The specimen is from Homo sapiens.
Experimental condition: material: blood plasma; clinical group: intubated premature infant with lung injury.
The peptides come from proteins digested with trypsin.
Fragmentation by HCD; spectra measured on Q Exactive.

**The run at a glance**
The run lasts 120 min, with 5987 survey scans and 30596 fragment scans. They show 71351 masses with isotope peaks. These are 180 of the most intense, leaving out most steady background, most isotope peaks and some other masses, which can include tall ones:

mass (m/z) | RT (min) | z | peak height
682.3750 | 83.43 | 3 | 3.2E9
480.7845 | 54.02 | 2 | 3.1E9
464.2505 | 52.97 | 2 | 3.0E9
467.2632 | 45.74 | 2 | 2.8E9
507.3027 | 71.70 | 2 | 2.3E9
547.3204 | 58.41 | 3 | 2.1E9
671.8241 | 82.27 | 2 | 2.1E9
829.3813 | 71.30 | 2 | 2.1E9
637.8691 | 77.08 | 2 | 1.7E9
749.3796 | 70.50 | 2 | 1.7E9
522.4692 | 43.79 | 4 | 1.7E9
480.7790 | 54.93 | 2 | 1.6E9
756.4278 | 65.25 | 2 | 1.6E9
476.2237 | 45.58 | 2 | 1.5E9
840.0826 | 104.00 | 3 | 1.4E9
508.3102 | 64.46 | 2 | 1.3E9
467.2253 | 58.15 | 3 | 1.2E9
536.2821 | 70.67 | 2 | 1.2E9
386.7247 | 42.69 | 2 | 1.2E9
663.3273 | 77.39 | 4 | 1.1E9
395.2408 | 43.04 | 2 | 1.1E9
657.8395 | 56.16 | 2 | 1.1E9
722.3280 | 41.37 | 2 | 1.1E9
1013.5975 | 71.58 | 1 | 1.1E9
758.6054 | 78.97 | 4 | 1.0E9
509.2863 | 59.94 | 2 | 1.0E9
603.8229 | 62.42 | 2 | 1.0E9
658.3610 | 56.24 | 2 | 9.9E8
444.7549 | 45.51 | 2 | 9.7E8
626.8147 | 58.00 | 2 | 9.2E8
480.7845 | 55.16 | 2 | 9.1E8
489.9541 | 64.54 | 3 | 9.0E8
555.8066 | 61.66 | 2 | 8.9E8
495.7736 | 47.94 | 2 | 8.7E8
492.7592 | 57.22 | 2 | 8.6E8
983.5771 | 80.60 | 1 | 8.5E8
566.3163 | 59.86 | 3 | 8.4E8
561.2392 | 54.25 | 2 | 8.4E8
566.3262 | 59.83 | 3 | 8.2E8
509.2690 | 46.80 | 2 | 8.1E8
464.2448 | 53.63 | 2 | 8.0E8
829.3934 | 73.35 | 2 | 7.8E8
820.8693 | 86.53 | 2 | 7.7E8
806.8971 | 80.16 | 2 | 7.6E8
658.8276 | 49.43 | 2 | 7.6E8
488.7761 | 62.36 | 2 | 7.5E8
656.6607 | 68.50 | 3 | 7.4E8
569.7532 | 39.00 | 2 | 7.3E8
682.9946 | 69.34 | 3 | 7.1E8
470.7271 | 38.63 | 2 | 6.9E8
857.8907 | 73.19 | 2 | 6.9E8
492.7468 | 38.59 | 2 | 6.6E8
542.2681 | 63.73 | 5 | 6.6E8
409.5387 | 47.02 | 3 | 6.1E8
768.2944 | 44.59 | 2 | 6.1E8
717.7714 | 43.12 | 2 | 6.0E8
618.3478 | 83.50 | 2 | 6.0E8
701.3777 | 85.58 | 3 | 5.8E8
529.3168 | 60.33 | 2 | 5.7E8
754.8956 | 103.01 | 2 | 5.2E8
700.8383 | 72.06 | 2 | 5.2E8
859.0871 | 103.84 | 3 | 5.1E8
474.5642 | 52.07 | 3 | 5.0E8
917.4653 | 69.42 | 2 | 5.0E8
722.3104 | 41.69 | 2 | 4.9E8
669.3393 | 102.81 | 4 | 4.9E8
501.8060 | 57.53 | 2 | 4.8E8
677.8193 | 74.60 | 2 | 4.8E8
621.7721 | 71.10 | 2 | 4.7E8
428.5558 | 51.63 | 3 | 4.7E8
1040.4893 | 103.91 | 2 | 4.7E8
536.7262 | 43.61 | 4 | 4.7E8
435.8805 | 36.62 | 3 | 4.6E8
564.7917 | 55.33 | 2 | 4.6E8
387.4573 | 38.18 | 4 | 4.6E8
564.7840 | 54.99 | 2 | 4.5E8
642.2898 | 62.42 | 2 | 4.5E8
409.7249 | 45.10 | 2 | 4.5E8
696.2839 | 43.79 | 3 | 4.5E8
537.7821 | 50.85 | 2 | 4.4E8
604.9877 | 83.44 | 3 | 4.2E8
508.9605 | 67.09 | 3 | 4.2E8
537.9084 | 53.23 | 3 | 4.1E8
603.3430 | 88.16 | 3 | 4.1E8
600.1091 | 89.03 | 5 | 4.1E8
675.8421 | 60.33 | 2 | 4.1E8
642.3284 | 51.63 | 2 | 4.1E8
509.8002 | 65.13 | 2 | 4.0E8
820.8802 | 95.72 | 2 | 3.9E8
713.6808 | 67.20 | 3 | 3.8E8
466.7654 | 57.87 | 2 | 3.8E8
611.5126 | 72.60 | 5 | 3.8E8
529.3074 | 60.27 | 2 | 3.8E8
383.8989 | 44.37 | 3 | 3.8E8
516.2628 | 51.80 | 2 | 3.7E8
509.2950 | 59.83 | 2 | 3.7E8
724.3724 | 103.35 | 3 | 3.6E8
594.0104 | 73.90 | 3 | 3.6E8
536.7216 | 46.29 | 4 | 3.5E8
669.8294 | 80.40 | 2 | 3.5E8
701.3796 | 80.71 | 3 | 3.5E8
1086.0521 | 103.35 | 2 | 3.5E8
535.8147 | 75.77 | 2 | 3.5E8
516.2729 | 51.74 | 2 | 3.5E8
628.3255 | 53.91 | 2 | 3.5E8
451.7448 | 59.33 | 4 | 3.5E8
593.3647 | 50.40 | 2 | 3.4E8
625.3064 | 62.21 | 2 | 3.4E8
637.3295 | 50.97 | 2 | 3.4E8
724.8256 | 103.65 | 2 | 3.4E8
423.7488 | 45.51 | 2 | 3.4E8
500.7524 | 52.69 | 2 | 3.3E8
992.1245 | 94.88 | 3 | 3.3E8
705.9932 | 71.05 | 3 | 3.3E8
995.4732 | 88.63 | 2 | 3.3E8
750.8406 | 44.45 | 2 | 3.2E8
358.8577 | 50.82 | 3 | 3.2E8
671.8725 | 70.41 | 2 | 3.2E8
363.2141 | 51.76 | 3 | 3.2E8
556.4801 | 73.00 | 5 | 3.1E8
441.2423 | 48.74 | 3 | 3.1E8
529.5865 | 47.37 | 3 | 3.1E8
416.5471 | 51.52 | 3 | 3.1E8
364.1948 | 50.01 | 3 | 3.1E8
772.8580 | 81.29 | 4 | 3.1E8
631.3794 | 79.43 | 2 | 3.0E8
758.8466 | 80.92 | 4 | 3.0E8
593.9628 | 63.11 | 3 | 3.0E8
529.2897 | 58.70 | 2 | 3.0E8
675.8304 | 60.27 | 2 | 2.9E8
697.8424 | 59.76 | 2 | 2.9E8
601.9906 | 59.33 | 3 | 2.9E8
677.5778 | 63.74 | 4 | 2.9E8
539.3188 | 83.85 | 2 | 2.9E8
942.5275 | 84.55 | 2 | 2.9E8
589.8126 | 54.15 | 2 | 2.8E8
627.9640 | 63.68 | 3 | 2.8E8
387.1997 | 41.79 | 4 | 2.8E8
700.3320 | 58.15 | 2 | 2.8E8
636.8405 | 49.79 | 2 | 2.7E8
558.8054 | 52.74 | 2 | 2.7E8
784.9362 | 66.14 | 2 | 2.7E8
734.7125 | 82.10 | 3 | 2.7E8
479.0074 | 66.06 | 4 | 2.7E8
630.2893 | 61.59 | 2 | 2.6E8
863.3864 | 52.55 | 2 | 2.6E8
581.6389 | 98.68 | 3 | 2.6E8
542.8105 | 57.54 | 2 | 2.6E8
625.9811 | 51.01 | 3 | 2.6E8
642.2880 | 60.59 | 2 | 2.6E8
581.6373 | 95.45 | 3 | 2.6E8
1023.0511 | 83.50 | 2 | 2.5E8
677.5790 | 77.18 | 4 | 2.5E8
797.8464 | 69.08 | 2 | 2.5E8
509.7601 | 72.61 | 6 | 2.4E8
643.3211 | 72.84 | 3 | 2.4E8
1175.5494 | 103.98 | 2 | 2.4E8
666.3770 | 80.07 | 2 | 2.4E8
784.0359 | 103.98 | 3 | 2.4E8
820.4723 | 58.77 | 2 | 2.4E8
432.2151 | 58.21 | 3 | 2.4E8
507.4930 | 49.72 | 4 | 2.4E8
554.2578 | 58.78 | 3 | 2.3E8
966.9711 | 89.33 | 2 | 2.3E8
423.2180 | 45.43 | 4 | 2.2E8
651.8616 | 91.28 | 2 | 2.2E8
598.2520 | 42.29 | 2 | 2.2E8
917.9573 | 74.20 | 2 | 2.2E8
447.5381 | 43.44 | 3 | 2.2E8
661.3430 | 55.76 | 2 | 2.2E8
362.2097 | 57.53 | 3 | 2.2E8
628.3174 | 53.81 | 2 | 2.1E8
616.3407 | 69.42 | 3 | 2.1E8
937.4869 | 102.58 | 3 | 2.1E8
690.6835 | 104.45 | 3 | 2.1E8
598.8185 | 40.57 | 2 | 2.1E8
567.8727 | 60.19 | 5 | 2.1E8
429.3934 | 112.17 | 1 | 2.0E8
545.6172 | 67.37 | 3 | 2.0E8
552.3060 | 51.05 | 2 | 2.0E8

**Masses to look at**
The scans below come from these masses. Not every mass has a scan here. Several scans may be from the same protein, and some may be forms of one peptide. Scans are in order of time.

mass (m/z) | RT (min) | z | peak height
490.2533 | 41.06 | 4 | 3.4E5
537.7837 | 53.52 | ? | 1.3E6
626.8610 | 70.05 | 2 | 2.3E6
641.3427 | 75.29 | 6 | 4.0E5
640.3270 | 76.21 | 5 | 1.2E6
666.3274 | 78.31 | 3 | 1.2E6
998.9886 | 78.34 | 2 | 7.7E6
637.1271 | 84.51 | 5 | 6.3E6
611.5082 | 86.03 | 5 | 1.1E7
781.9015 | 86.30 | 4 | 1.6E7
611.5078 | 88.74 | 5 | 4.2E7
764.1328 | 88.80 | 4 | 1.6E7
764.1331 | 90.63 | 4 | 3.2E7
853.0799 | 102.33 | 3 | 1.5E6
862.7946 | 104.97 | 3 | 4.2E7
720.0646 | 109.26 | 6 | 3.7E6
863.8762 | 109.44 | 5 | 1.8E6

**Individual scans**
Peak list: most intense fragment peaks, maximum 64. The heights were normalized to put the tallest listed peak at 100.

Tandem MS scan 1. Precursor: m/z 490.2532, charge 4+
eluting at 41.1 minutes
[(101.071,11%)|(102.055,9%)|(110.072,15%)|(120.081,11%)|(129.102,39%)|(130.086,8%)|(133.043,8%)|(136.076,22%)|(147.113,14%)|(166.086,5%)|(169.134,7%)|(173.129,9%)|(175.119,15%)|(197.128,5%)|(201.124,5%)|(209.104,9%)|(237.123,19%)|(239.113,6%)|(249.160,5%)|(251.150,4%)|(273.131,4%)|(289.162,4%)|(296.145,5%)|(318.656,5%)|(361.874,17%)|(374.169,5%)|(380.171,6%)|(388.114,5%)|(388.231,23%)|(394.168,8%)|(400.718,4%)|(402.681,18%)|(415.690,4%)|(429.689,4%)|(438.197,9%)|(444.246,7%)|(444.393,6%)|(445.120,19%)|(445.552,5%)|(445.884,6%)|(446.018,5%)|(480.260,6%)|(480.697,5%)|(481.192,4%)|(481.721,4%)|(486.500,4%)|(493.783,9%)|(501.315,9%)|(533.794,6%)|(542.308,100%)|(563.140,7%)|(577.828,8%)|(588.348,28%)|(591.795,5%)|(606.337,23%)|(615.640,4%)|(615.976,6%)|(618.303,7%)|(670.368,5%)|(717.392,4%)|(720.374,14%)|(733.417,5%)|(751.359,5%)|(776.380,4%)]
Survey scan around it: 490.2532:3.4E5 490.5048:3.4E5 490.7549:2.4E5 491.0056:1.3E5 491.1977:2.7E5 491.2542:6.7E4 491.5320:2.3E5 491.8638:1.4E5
Best hit: LHHAC[Carbamidomethyl]QGAPVLRPSVC[Carbamidomethyl]R (prob. 0.99)
From: Fibroblast growth factor-binding protein 2 (FGFBP2, Q9BYJ0)
Peak labels:
542.308	y9++
606.337	y11++
402.681	b7++
361.874	y9+++
110.072	imm H
175.119	y1
101.071	imm Q
493.783	y8++
438.197	b8++
133.043	imm C(cam)
394.168	b7-NH3++
577.828	y10++
618.303	y5
444.246	y7++
533.794	y9-NH3++
615.976	y16+++ 13C
670.368	y12++
374.169	b6++
615.640	y16+++
251.150	b2
429.689	b8-NH3++

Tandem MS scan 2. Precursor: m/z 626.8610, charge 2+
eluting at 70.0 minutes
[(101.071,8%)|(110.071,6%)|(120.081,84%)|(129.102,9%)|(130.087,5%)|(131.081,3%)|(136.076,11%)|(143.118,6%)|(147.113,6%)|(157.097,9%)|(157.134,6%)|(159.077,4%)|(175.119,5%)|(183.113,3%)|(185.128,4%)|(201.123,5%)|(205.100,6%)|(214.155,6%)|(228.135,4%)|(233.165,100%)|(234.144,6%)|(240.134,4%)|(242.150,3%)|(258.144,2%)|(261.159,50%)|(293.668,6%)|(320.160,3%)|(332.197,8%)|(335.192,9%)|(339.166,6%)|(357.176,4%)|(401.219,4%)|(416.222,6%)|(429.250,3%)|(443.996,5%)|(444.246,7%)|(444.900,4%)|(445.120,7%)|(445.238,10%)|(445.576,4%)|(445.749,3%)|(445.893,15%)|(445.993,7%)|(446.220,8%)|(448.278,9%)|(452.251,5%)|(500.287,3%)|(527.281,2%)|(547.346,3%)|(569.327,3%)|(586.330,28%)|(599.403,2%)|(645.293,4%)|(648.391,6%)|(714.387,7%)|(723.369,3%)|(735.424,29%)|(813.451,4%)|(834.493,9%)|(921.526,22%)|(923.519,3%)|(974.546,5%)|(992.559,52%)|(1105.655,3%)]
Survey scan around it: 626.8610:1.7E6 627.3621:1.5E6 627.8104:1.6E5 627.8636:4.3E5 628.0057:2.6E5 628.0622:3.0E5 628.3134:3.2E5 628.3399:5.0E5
Best hit: FLASVSTVLTSK (prob. 0.99)
From: Hemoglobin subunit alpha (HBA1, P69905) (or a close relative)
Peak labels:
233.165	a2
120.081	imm F
992.559	y10
261.159	b2
735.424	y7
921.526	y9
335.192	y3
129.102	y1-H2O
834.493	y8
448.278	y4
332.197	b3
157.134	LA-CO internal
648.391	y6
147.113	y1
234.144	y2
130.087	y1-NH3
974.546	y10-H2O
201.123	TV internal
401.219	b4-H2O
240.134	ASV-H2O internal
159.077	AS internal
185.128	LA internal
500.287	b5-H2O
547.346	y5
1105.655	y11
183.113	TV-H2O internal
131.081	AS-CO internal
258.144	ASV internal

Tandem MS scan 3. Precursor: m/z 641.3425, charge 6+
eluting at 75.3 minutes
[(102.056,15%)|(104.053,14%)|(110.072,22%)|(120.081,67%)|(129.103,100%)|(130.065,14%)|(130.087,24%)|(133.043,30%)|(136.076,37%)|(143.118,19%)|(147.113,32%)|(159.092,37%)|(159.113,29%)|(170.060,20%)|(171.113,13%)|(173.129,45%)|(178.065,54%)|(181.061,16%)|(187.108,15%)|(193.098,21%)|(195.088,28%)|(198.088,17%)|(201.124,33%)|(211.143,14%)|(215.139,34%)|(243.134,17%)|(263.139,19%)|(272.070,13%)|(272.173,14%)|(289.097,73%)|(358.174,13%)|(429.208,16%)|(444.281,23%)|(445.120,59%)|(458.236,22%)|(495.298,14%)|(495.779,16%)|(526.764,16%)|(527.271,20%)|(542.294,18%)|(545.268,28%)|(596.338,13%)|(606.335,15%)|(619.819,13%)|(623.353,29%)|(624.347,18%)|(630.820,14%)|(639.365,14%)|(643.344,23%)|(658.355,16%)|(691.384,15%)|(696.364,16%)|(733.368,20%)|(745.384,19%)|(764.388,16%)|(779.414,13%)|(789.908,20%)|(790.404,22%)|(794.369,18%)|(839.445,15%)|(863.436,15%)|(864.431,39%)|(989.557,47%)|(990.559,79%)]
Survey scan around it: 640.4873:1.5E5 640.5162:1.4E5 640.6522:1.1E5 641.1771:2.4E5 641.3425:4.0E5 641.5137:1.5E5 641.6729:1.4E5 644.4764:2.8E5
Best hit: no reliable match

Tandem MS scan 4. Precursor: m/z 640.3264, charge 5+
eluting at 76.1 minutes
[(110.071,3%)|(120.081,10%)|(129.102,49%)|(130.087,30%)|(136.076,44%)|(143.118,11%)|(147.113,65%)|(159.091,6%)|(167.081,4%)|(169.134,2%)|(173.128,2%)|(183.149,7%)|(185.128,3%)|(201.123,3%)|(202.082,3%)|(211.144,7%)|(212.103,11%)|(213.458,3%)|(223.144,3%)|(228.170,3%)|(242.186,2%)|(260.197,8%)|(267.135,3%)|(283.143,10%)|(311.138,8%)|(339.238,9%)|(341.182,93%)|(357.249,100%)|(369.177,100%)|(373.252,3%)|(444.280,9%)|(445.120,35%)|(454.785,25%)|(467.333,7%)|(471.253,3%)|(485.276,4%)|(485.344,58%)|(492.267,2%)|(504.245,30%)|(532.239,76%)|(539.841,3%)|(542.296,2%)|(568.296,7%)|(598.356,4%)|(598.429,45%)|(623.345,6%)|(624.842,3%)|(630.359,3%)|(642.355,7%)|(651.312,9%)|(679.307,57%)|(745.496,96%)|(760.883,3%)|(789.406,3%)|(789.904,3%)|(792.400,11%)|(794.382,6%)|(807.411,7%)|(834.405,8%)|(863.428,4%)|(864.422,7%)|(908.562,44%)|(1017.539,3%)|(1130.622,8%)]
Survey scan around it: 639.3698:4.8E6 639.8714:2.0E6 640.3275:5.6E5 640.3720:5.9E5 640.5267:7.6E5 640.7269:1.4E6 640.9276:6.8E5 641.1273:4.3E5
Best hit: KVADALTNAVAHVDDM[Oxidation]PNALSALSD[Carbamidomethyl]LHAHK (prob. 0.10); alternatively KVADALTNAVAHVDDM[Oxidation]PNALSALSDLHAH[Carbamidomethyl]K (prob. 0.10); alternatively KVADALTNAVAHVDDM[Oxidation]PNALSALSDLH[Carbamidomethyl]AHK (prob. 0.10); alternatively another sequence or form (prob. 0.70)
Too few site-determining ions to place the modification firmly.
From: Hemoglobin subunit alpha (HBA1, P69905) (or a close relative), if the peptide is right
Peak labels under the best match:
147.113	y1
129.102	y1-H2O
130.087	y1-NH3
834.405	b16++
211.144	b2-NH3
568.296	y10++
864.422	y7
485.276	b5
598.356	b6
110.071	imm H
228.170	b2
624.842	y11++
760.883	b15++
492.267	y4

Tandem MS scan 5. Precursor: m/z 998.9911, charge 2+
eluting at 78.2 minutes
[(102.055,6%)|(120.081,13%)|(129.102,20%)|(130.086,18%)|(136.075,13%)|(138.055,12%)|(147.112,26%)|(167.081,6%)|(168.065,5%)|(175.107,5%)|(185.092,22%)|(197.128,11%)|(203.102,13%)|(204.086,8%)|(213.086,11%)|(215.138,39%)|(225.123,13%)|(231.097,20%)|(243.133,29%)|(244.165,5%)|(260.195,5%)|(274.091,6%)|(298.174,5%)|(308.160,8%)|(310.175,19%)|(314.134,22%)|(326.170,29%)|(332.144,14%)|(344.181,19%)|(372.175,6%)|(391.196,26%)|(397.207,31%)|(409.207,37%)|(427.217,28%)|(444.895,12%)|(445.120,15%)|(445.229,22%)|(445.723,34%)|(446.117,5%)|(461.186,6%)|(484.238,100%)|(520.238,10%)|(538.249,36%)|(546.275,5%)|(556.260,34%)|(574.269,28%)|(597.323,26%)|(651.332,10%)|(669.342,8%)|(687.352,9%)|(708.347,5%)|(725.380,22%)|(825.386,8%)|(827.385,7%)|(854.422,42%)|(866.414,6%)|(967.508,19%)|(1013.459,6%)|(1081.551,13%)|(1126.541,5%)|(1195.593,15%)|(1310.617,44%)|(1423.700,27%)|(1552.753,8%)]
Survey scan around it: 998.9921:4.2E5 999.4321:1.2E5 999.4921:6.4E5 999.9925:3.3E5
Best hit: ELTTEIDNNIEQISSYK (prob. 0.99)
From: Keratin, type I cytoskeletal 10 (KRT10, P13645) (or a close relative), a common contaminant
Peak labels:
484.238	y4
1310.617	y11
854.422	y7
215.138	a2
556.260	b5-H2O
397.207	y3
243.133	b2
326.170	b3-H2O
427.217	b4-H2O
574.269	b5
1423.700	y12
597.323	y5
147.112	y1
185.092	TT-H2O internal
314.134	TTE-H2O internal
725.380	y6
445.229	b4
231.097	TE internal
129.102	y1-H2O
344.181	b3
967.508	y8
310.175	y2
130.086	y1-NH3
1195.593	y10
332.144	TTE internal
225.123	b2-H2O
136.075	imm Y
1081.551	y9
203.102	TT internal
213.086	TE-H2O internal
687.352	b6
1552.753	y13
669.342	b6-H2O
102.055	a1
708.347	y6-NH3
546.275	a5
175.107	TT-CO internal

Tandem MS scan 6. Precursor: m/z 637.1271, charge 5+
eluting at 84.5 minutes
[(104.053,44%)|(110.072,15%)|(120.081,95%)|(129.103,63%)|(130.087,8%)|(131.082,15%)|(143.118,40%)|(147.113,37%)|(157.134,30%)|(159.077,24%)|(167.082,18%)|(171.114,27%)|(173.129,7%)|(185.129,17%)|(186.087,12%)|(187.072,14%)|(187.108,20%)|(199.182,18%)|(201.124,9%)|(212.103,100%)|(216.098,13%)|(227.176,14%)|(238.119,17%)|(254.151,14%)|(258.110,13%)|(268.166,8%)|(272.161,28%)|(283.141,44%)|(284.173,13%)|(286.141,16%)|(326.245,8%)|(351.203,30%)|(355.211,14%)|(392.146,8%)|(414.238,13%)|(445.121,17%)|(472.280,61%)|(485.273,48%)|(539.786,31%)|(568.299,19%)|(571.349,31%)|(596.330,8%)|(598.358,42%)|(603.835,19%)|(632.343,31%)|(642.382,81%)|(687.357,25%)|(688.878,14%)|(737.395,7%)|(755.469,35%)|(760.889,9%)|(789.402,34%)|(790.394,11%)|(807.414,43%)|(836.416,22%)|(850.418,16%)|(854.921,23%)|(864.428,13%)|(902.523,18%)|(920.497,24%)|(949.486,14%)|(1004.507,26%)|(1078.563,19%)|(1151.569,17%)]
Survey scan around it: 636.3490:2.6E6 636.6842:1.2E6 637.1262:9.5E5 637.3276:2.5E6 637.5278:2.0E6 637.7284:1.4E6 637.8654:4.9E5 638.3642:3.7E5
Best hit: KVADALTNAVAH[Carbamidomethyl]VDDMPNALSALSDLHAHK (prob. 0.25); alternatively another sequence or form (prob. 0.75)
From: Hemoglobin subunit alpha (HBA1, P69905) (or a close relative), if the peptide is right
Peak labels:
129.103	y1-H2O
485.273	b5
104.053	imm M
283.141	PNA internal
807.414	y7
598.358	b6
147.113	y1
789.402	b15++
539.786	y10++
272.161	ALS internal
920.497	y8
854.921	b16++
1078.563	y10
286.141	VAD internal
110.072	imm H
355.211	y3
254.151	ALS-H2O internal
284.173	y2
258.110	ADA internal
414.238	b4
790.394	y22+++
130.087	y1-NH3
596.330	y11++
737.395	y14++

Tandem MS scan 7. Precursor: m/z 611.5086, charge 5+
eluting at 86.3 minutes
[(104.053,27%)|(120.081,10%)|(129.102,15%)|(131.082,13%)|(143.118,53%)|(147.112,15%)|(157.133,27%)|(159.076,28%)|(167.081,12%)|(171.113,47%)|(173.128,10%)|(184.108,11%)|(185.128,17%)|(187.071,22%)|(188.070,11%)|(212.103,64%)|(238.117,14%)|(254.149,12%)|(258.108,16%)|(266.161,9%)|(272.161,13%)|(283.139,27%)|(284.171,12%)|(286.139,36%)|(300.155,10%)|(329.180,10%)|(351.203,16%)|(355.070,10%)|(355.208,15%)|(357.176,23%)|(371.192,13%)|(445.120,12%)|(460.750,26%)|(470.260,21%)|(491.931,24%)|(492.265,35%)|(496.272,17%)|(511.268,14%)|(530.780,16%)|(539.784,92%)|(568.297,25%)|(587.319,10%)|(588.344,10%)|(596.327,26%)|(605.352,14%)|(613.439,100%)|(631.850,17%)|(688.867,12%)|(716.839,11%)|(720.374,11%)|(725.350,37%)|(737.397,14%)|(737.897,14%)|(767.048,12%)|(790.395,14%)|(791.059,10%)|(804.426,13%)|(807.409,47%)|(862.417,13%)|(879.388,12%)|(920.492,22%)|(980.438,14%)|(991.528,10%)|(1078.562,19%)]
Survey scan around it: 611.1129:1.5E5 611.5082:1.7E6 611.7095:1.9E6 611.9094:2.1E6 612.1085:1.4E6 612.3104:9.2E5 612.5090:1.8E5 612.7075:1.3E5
Best hit: VADALTNAVAH[Carbamidomethyl]VDDMPNALSALSDLHAHK (prob. 0.50); alternatively VADALTNAVAHVD[Carbamidomethyl]DMPNALSALSDLHAHK (prob. 0.05); alternatively VADALTNAVAHVDD[Carbamidomethyl]MPNALSALSDLHAHK (prob. 0.05); alternatively another sequence or form (prob. 0.40)
Too few site-determining ions to place the modification firmly.
From: Hemoglobin subunit alpha (HBA1, P69905) (or a close relative), if the peptide is right
Peak labels under the best match:
539.784	y10++
212.103	PN internal
143.118	a2
807.409	y7
171.113	b2
725.350	b14++
286.139	b3
492.265	y4
159.076	SA internal
283.139	PNA internal
104.053	imm M
157.133	AL-CO internal
596.327	y11++
460.750	y8++
491.931	y14+++
357.176	b4
920.492	y8
187.071	AD internal
470.260	b5
1078.562	y10
185.128	AL internal
631.850	y12++
496.272	y9++
530.780	y10-H2O++
258.108	ADA internal
147.112	y1
355.208	y3
129.102	y1-H2O
737.897	y14++ 13C
790.395	y22+++
737.397	y14++
605.352	y5
371.192	ADAL internal
272.161	ALS internal
131.082	SA-CO internal
254.149	ALS-H2O internal
284.171	y2
688.867	y13++
720.374	y6
716.839	b14-NH3++
184.108	PN-CO internal
329.180	a4
991.528	y9
300.155	DAL internal
587.319	y11-H2O++
266.161	y2-H2O

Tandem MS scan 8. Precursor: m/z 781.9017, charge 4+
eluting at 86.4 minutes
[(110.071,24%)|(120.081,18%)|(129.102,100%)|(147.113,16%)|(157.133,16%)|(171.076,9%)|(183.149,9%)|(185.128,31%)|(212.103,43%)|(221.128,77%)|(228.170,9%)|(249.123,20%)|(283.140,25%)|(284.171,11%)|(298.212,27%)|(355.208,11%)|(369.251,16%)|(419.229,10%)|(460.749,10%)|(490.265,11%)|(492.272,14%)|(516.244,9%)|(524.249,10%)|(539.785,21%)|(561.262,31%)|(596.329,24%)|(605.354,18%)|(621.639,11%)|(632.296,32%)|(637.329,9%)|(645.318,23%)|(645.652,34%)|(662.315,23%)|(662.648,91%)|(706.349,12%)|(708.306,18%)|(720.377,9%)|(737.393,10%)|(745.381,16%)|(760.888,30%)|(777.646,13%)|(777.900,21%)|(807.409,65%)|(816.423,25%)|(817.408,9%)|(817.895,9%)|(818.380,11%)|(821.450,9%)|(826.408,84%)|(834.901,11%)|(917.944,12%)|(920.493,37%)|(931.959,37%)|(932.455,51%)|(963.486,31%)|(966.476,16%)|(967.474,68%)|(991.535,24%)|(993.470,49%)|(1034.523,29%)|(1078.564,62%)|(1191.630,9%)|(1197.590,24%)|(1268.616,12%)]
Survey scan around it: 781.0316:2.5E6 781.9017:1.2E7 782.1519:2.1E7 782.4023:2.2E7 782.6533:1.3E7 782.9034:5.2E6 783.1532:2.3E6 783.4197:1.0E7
Best hit: KVADALTNAVAHVDDMPNALSALSDLHAHK (prob. 0.99)
From: Hemoglobin subunit alpha (HBA1, P69905) (or a close relative)
Peak labels:
129.102	y1-H2O
826.408	b16++
967.474	b19++
807.409	y7
1078.564	y10
932.455	b18++ 13C
212.103	PN internal
920.493	y8
931.959	b18++
645.652	b19+++ 13C
185.128	AL internal
760.888	b15++
283.140	PNA internal
596.329	b12++
991.535	y9
110.071	imm H
645.318	b19+++
777.900	parent-NH3++++ 13C
539.785	y10++
605.354	y5
147.113	y1
157.133	AL-CO internal
966.476	y28+++
492.272	y4
777.646	parent-NH3++++
917.944	y17++
621.639	b18+++
284.171	y2
355.208	y3
460.749	y8++
737.393	y14++
817.408	b16-H2O++
228.170	b2
720.377	y6
817.895	b16-NH3++

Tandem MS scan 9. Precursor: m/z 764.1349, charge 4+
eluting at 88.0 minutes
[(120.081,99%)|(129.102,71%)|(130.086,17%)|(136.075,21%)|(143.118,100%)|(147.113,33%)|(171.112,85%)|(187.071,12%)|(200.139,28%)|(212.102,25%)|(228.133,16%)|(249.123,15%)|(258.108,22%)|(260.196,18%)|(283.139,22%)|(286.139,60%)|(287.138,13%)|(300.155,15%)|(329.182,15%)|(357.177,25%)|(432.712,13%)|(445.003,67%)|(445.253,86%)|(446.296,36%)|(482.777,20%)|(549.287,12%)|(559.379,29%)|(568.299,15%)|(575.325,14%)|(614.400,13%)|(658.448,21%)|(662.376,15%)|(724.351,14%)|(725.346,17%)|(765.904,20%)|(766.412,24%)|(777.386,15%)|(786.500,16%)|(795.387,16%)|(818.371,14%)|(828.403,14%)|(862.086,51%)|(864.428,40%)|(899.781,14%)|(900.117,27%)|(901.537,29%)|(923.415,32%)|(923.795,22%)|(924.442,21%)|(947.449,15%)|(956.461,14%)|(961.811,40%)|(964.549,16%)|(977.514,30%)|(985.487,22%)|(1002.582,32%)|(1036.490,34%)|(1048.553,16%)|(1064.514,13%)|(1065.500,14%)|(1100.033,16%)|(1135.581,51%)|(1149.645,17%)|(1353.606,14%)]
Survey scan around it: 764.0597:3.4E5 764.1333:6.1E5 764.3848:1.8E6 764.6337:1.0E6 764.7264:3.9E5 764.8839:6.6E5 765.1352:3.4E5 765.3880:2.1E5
Best hit: VADALTNAVAHVDDMPNALSALSDLHAH[Carbamidomethyl]K (prob. 0.40); alternatively VADALTNAVAHVDDMPNALSALSDLH[Carbamidomethyl]AHK (prob. 0.35); alternatively another sequence or form (prob. 0.25)
Too few site-determining ions to place the modification firmly.
From: Hemoglobin subunit alpha (HBA1, P69905) (or a close relative), if the peptide is right
Peak labels under the best match:
143.118	a2
171.112	b2
129.102	y1-H2O
286.139	b3
862.086	y24+++
1135.581	y10
864.428	y7
961.811	y27+++
147.113	y1
977.514	y8
900.117	y25+++ 13C
357.177	b4
212.102	PN internal
766.412	y14++ 13C
283.139	PNA internal
258.108	ADA internal
985.487	y28+++
765.904	y14++
130.086	y1-NH3
1048.553	y9
1100.033	y20++
329.182	a4
662.376	y5
568.299	y10++
300.155	DAL internal
828.403	y23+++
899.781	y25+++
1064.514	y19++
432.712	y7++
549.287	y4
187.071	AD internal

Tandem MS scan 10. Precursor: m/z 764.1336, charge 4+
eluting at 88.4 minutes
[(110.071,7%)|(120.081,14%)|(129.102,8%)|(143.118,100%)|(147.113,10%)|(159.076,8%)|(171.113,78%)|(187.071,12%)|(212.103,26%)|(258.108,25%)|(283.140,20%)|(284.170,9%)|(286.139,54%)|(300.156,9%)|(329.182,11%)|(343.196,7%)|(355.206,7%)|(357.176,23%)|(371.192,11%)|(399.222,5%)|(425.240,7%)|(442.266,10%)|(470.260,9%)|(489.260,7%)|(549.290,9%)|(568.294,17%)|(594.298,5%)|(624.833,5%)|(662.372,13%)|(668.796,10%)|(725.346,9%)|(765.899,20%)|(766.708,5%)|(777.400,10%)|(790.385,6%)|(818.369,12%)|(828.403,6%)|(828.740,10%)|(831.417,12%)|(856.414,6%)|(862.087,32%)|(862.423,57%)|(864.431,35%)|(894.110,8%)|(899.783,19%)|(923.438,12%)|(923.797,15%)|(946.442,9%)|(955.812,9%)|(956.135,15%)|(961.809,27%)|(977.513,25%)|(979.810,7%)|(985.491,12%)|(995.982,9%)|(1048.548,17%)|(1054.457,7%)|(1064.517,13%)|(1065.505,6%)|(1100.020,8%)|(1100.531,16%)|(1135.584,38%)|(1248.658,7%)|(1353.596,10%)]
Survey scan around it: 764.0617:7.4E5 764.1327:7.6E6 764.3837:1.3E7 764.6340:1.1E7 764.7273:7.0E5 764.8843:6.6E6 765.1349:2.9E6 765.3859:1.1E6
Against scan 8, the neutral mass is about 71.07 Da lighter. Recurring here: that scan's y1, y2 and y3.
Best hit: VADALTNAVAHVDDMPNALSALSDLH[Carbamidomethyl]AHK (prob. 0.90)
From: Hemoglobin subunit alpha (HBA1, P69905) (or a close relative)
Peak labels:
143.118	a2
171.113	b2
862.423	y24+++ 13C
286.139	b3
1135.584	y10
864.431	y7
862.087	y24+++
961.809	y27+++
212.103	PN internal
258.108	ADA internal
977.513	y8
357.176	b4
765.899	y14++
283.140	PNA internal
899.783	y25+++
1048.548	y9
568.294	y10++
1100.531	y20++ 13C
1064.517	y19++
662.372	y5
187.071	AD internal
985.491	y28+++
831.417	y15++
371.192	ADAL internal
329.182	a4
777.400	y6
442.266	a5
828.740	y23+++ 13C
147.113	y1
946.442	y17++
284.170	y2
470.260	b5
995.982	y18++
300.156	DAL internal
549.290	y4
1100.020	y20++
129.102	y1-H2O
159.076	SA internal
355.206	y3
1248.658	y11
343.196	ALSA internal
110.071	imm H
489.260	y8++
790.385	y22+++
828.403	y23+++
624.833	y11++
766.708	y21+++

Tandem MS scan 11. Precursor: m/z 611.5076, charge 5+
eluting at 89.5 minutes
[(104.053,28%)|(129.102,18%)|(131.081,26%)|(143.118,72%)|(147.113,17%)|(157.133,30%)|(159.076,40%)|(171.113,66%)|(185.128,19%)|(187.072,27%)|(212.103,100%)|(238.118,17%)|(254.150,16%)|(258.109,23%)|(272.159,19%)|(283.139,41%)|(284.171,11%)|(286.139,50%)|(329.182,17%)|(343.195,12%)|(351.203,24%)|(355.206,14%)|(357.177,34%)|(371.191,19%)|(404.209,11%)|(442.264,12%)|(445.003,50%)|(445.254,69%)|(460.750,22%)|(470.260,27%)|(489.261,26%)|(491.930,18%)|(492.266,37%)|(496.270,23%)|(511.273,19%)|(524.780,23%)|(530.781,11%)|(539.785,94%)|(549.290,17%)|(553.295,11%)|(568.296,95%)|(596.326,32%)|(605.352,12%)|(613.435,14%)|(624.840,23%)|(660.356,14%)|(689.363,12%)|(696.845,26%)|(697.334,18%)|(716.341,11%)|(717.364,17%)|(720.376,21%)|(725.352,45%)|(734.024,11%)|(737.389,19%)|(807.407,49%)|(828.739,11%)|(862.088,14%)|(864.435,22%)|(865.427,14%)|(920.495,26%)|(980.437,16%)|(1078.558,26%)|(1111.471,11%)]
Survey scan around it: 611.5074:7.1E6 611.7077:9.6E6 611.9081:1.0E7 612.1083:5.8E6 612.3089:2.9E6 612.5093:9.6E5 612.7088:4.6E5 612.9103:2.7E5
The same neutral mass as scan 10, at another charge. A modification may sit on another residue here, which would move the fragments between the two sites. Recurring here: that scan's b2, b3, b4, b5, y1, y2, y3 and y24+++.
Best hit: VADALTNAVAH[Carbamidomethyl]VDDMPNALSALSDLHAHK (prob. 0.55); alternatively VADALTNAVAHVD[Carbamidomethyl]DMPNALSALSDLHAHK (prob. 0.10); alternatively VADALTNAVAHVDD[Carbamidomethyl]MPNALSALSDLHAHK (prob. 0.10); alternatively another sequence or form (prob. 0.25)
Too few site-determining ions to place the modification firmly.
From: Hemoglobin subunit alpha (HBA1, P69905) (or a close relative), if the peptide is right
Peak labels under the best match:
212.103	PN internal
539.785	y10++
143.118	a2
171.113	b2
286.139	b3
807.407	y7
725.352	b14++
283.139	PNA internal
159.076	SA internal
492.266	y4
357.177	b4
596.326	y11++
157.133	AL-CO internal
104.053	imm M
187.072	AD internal
470.260	b5
1078.558	y10
920.495	y8
131.081	SA-CO internal
258.109	ADA internal
496.270	y9++
460.750	y8++
720.376	y6
371.191	ADAL internal
272.159	ALS internal
185.128	AL internal
737.389	y14++
491.930	y14+++
129.102	y1-H2O
147.113	y1
329.182	a4
254.150	ALS-H2O internal
355.206	y3
862.088	y24+++
605.352	y5
343.195	ALSA internal
442.264	a5
716.341	b14-H2O++
284.171	y2
530.781	y10-H2O++
553.295	b6-H2O
404.209	y7++

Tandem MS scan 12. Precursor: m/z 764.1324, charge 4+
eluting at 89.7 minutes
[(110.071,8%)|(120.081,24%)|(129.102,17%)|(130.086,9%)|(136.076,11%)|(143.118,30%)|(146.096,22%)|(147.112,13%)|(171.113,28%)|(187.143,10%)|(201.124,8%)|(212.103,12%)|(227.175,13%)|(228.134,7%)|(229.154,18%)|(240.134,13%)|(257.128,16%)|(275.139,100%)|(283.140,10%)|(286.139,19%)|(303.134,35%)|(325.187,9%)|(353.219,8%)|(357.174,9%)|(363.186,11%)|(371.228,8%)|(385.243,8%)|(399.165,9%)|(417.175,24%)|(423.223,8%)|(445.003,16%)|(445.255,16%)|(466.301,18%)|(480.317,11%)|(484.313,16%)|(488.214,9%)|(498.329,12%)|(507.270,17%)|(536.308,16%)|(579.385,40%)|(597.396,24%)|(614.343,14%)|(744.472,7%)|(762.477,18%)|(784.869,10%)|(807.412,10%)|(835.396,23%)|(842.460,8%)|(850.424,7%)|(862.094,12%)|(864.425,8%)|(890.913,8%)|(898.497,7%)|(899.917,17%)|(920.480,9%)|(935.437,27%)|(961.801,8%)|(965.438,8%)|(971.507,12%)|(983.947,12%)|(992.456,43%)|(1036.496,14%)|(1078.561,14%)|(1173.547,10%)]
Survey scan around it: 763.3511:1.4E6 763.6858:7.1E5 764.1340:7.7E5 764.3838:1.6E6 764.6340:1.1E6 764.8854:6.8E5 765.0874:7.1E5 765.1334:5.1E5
Best hit: VADALTNAVAH[Carbamidomethyl]VDDMPNALSALSDLHAHK (prob. 0.30); alternatively another sequence or form (prob. 0.70)
From: Hemoglobin subunit alpha (HBA1, P69905) (or a close relative), if the peptide is right
Peak labels:
143.118	a2
171.113	b2
286.139	b3
129.102	y1-H2O
1078.561	y10
147.112	y1
862.094	y24+++
807.412	y7
130.086	y1-NH3
920.480	y8
357.174	b4
110.071	imm H
961.801	y27+++

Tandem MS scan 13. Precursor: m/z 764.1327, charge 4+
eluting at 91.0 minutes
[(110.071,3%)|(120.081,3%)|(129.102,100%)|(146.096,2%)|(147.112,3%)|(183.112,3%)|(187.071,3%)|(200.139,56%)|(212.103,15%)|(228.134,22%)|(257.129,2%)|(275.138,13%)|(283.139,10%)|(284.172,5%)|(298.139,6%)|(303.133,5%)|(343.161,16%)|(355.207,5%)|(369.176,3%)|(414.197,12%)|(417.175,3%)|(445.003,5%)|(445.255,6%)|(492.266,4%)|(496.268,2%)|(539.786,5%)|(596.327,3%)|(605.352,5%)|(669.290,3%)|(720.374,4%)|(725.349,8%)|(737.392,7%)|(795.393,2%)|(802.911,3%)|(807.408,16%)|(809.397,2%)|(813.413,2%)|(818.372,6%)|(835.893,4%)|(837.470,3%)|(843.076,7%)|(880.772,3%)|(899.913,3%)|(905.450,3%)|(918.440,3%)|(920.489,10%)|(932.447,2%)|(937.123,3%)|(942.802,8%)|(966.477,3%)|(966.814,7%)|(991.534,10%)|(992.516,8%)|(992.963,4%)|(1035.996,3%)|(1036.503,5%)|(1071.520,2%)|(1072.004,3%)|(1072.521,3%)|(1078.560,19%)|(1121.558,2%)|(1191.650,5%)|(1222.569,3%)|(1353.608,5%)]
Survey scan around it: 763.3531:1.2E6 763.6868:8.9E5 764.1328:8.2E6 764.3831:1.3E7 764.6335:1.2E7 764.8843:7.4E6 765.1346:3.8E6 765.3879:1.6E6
Same precursor as scan 10, but 3 min later. A modification may sit on another residue here, which would move the fragments between the two sites. Shared peaks include scan 10's y1, y2 and y3.
Best hit: [Carbamidomethyl]-VADALTNAVAHVDDMPNALSALSDLHAHK (prob. 0.65); alternatively another sequence or form (prob. 0.35)
From: Hemoglobin subunit alpha (HBA1, P69905) (or a close relative), if the peptide is right
Peak labels:
129.102	a1
200.139	a2
228.134	b2
1078.560	y10
343.161	b3
807.408	y7
212.103	PN internal
414.197	b4
920.489	y8
991.534	y9
283.139	PNA internal
725.349	b14++
942.802	y27+++
843.076	y24+++
966.814	y28+++ 13C
737.392	y14++
355.207	y3
539.786	y10++
605.352	y5
1036.503	y19++ 13C
1191.650	y11
284.172	y2
492.266	y4
720.374	y6
187.071	AD internal
147.112	y1
802.911	y15++
110.071	imm H
596.327	y11++
966.477	y28+++
1035.996	y19++
880.772	y25+++
809.397	y23+++
795.393	b8-H2O
1071.520	y20++
496.268	y9++
813.413	b8

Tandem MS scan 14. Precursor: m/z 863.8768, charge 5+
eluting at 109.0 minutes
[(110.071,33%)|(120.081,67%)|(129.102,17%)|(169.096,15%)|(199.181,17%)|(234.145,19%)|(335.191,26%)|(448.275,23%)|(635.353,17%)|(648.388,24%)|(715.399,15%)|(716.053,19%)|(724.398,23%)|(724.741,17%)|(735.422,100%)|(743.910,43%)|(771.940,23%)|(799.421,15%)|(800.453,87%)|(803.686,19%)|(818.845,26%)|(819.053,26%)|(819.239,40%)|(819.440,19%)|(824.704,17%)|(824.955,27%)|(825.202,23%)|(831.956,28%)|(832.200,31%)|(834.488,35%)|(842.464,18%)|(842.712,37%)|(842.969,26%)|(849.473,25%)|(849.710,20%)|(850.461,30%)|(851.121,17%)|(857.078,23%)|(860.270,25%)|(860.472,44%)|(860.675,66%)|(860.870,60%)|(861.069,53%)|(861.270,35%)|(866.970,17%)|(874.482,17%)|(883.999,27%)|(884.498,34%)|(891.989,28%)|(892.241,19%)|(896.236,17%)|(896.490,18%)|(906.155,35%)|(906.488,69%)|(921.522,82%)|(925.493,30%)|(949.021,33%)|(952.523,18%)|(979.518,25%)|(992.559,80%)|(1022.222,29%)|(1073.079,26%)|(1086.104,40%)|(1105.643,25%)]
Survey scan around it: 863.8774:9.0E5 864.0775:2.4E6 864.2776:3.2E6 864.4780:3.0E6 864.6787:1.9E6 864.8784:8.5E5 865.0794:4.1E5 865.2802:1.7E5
Best hit: LLSHC[Carbamidomethyl]LLVTLAAH[Carbamidomethyl]LPAEFTPAVHASLDKFLASVSTVLTSK (prob. 0.15); alternatively LLSH[Carbamidomethyl]C[Carbamidomethyl]LLVTLAAHLPAEFTPAVHASLDKFLASVSTVLTSK (prob. 0.15); alternatively [Carbamidomethyl]-LLSHC[Carbamidomethyl]LLVTLAAHLPAEFTPAVHASLDKFLASVSTVLTSK (prob. 0.10); alternatively another sequence or form (prob. 0.60)
Too few site-determining ions to place the modification firmly.
From: Hemoglobin subunit alpha (HBA1, P69905) (or a close relative), if the peptide is right
Peak labels under the best match:
735.422	y7
800.453	b14++
921.522	y9
992.559	y10
906.488	y26+++ 13C
120.081	imm F
860.675	parent-NH3^5 13C
860.870	parent-NH3^5 13C2
861.069	parent-NH3^5 13C3
860.472	parent-NH3^5
743.910	b13++
1086.104	y21++
906.155	y26+++
834.488	y8
884.498	b16++
949.021	b17++
110.071	imm H
850.461	b23+++
883.999	y17++
335.191	y3
1073.079	b19++
1105.643	y11
860.270	parent-H2O^5
648.388	y6
448.275	y4
724.398	y21+++
234.145	y2
952.523	y18++
199.181	a2
129.102	y1-H2O
635.353	y18+++
169.096	PA internal

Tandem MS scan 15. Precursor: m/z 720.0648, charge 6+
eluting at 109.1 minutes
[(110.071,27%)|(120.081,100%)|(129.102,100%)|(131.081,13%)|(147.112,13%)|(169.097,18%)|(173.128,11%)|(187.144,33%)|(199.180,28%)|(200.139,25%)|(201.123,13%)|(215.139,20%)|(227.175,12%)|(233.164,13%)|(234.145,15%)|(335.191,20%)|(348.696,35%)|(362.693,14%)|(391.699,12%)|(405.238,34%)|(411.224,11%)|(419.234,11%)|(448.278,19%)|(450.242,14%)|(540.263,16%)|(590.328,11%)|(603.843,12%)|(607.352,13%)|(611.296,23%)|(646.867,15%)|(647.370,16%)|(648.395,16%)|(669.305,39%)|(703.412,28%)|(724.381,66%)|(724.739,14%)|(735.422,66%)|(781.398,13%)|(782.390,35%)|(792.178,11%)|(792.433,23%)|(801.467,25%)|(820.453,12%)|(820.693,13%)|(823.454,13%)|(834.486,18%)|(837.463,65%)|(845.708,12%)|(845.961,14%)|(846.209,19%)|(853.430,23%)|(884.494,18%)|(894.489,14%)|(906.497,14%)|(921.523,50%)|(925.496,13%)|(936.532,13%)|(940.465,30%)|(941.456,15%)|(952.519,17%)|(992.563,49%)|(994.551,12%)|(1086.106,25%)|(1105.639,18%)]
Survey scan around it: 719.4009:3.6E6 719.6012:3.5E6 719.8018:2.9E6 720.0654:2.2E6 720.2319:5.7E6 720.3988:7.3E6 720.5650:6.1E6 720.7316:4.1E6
Best hit: unknown

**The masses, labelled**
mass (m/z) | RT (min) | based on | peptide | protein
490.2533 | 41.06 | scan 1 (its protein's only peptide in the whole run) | LHHAC[Carbamidomethyl]QGAPVLRPSVC[Carbamidomethyl]R | FGFBP2 (rests on one peptide)
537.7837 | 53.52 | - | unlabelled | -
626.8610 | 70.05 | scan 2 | FLASVSTVLTSK | HBA1 (or a close relative)
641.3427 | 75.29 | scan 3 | unlabelled | -
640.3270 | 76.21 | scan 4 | KVADALTNAVAHVDDM[Oxidation]PNALSALSD[Carbamidomethyl]LHAHK (only a guess) | HBA1 (or a close relative), if the peptide is right
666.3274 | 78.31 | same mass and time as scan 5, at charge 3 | ELTTEIDNNIEQISSYK | KRT10 (or a close relative), a contaminant
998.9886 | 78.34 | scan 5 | ELTTEIDNNIEQISSYK | KRT10 (or a close relative), a contaminant
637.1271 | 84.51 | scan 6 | KVADALTNAVAH[Carbamidomethyl]VDDMPNALSALSDLHAHK (only a guess) | HBA1 (or a close relative), if the peptide is right
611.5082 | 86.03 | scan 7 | VADALTNAVAH[Carbamidomethyl]VDDMPNALSALSDLHAHK (uncertain) | HBA1 (or a close relative), if the peptide is right
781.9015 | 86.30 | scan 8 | KVADALTNAVAHVDDMPNALSALSDLHAHK | HBA1 (or a close relative)
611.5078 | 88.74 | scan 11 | VADALTNAVAH[Carbamidomethyl]VDDMPNALSALSDLHAHK (uncertain) | HBA1 (or a close relative), if the peptide is right
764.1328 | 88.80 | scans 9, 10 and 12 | VADALTNAVAHVDDMPNALSALSDLH[Carbamidomethyl]AHK | HBA1 (or a close relative)
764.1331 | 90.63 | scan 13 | [Carbamidomethyl]-VADALTNAVAHVDDMPNALSALSDLHAHK (uncertain) | HBA1 (or a close relative), if the peptide is right
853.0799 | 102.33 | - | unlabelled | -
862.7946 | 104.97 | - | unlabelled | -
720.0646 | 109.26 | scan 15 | unlabelled | -
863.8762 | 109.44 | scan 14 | LLSHC[Carbamidomethyl]LLVTLAAH[Carbamidomethyl]LPAEFTPAVHASLDKFLASVSTVLTSK (only a guess) | HBA1 (or a close relative), if the peptide is right

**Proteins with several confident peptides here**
- Scans 2, 8 and 10: 3 peptides of Hemoglobin subunit alpha (HBA1, P69905). These scans cover residues 62-91 and 129-140 of its 142 residues. Scans 4, 6, 7, 9, 11, 12, 13 and 14 may belong here too.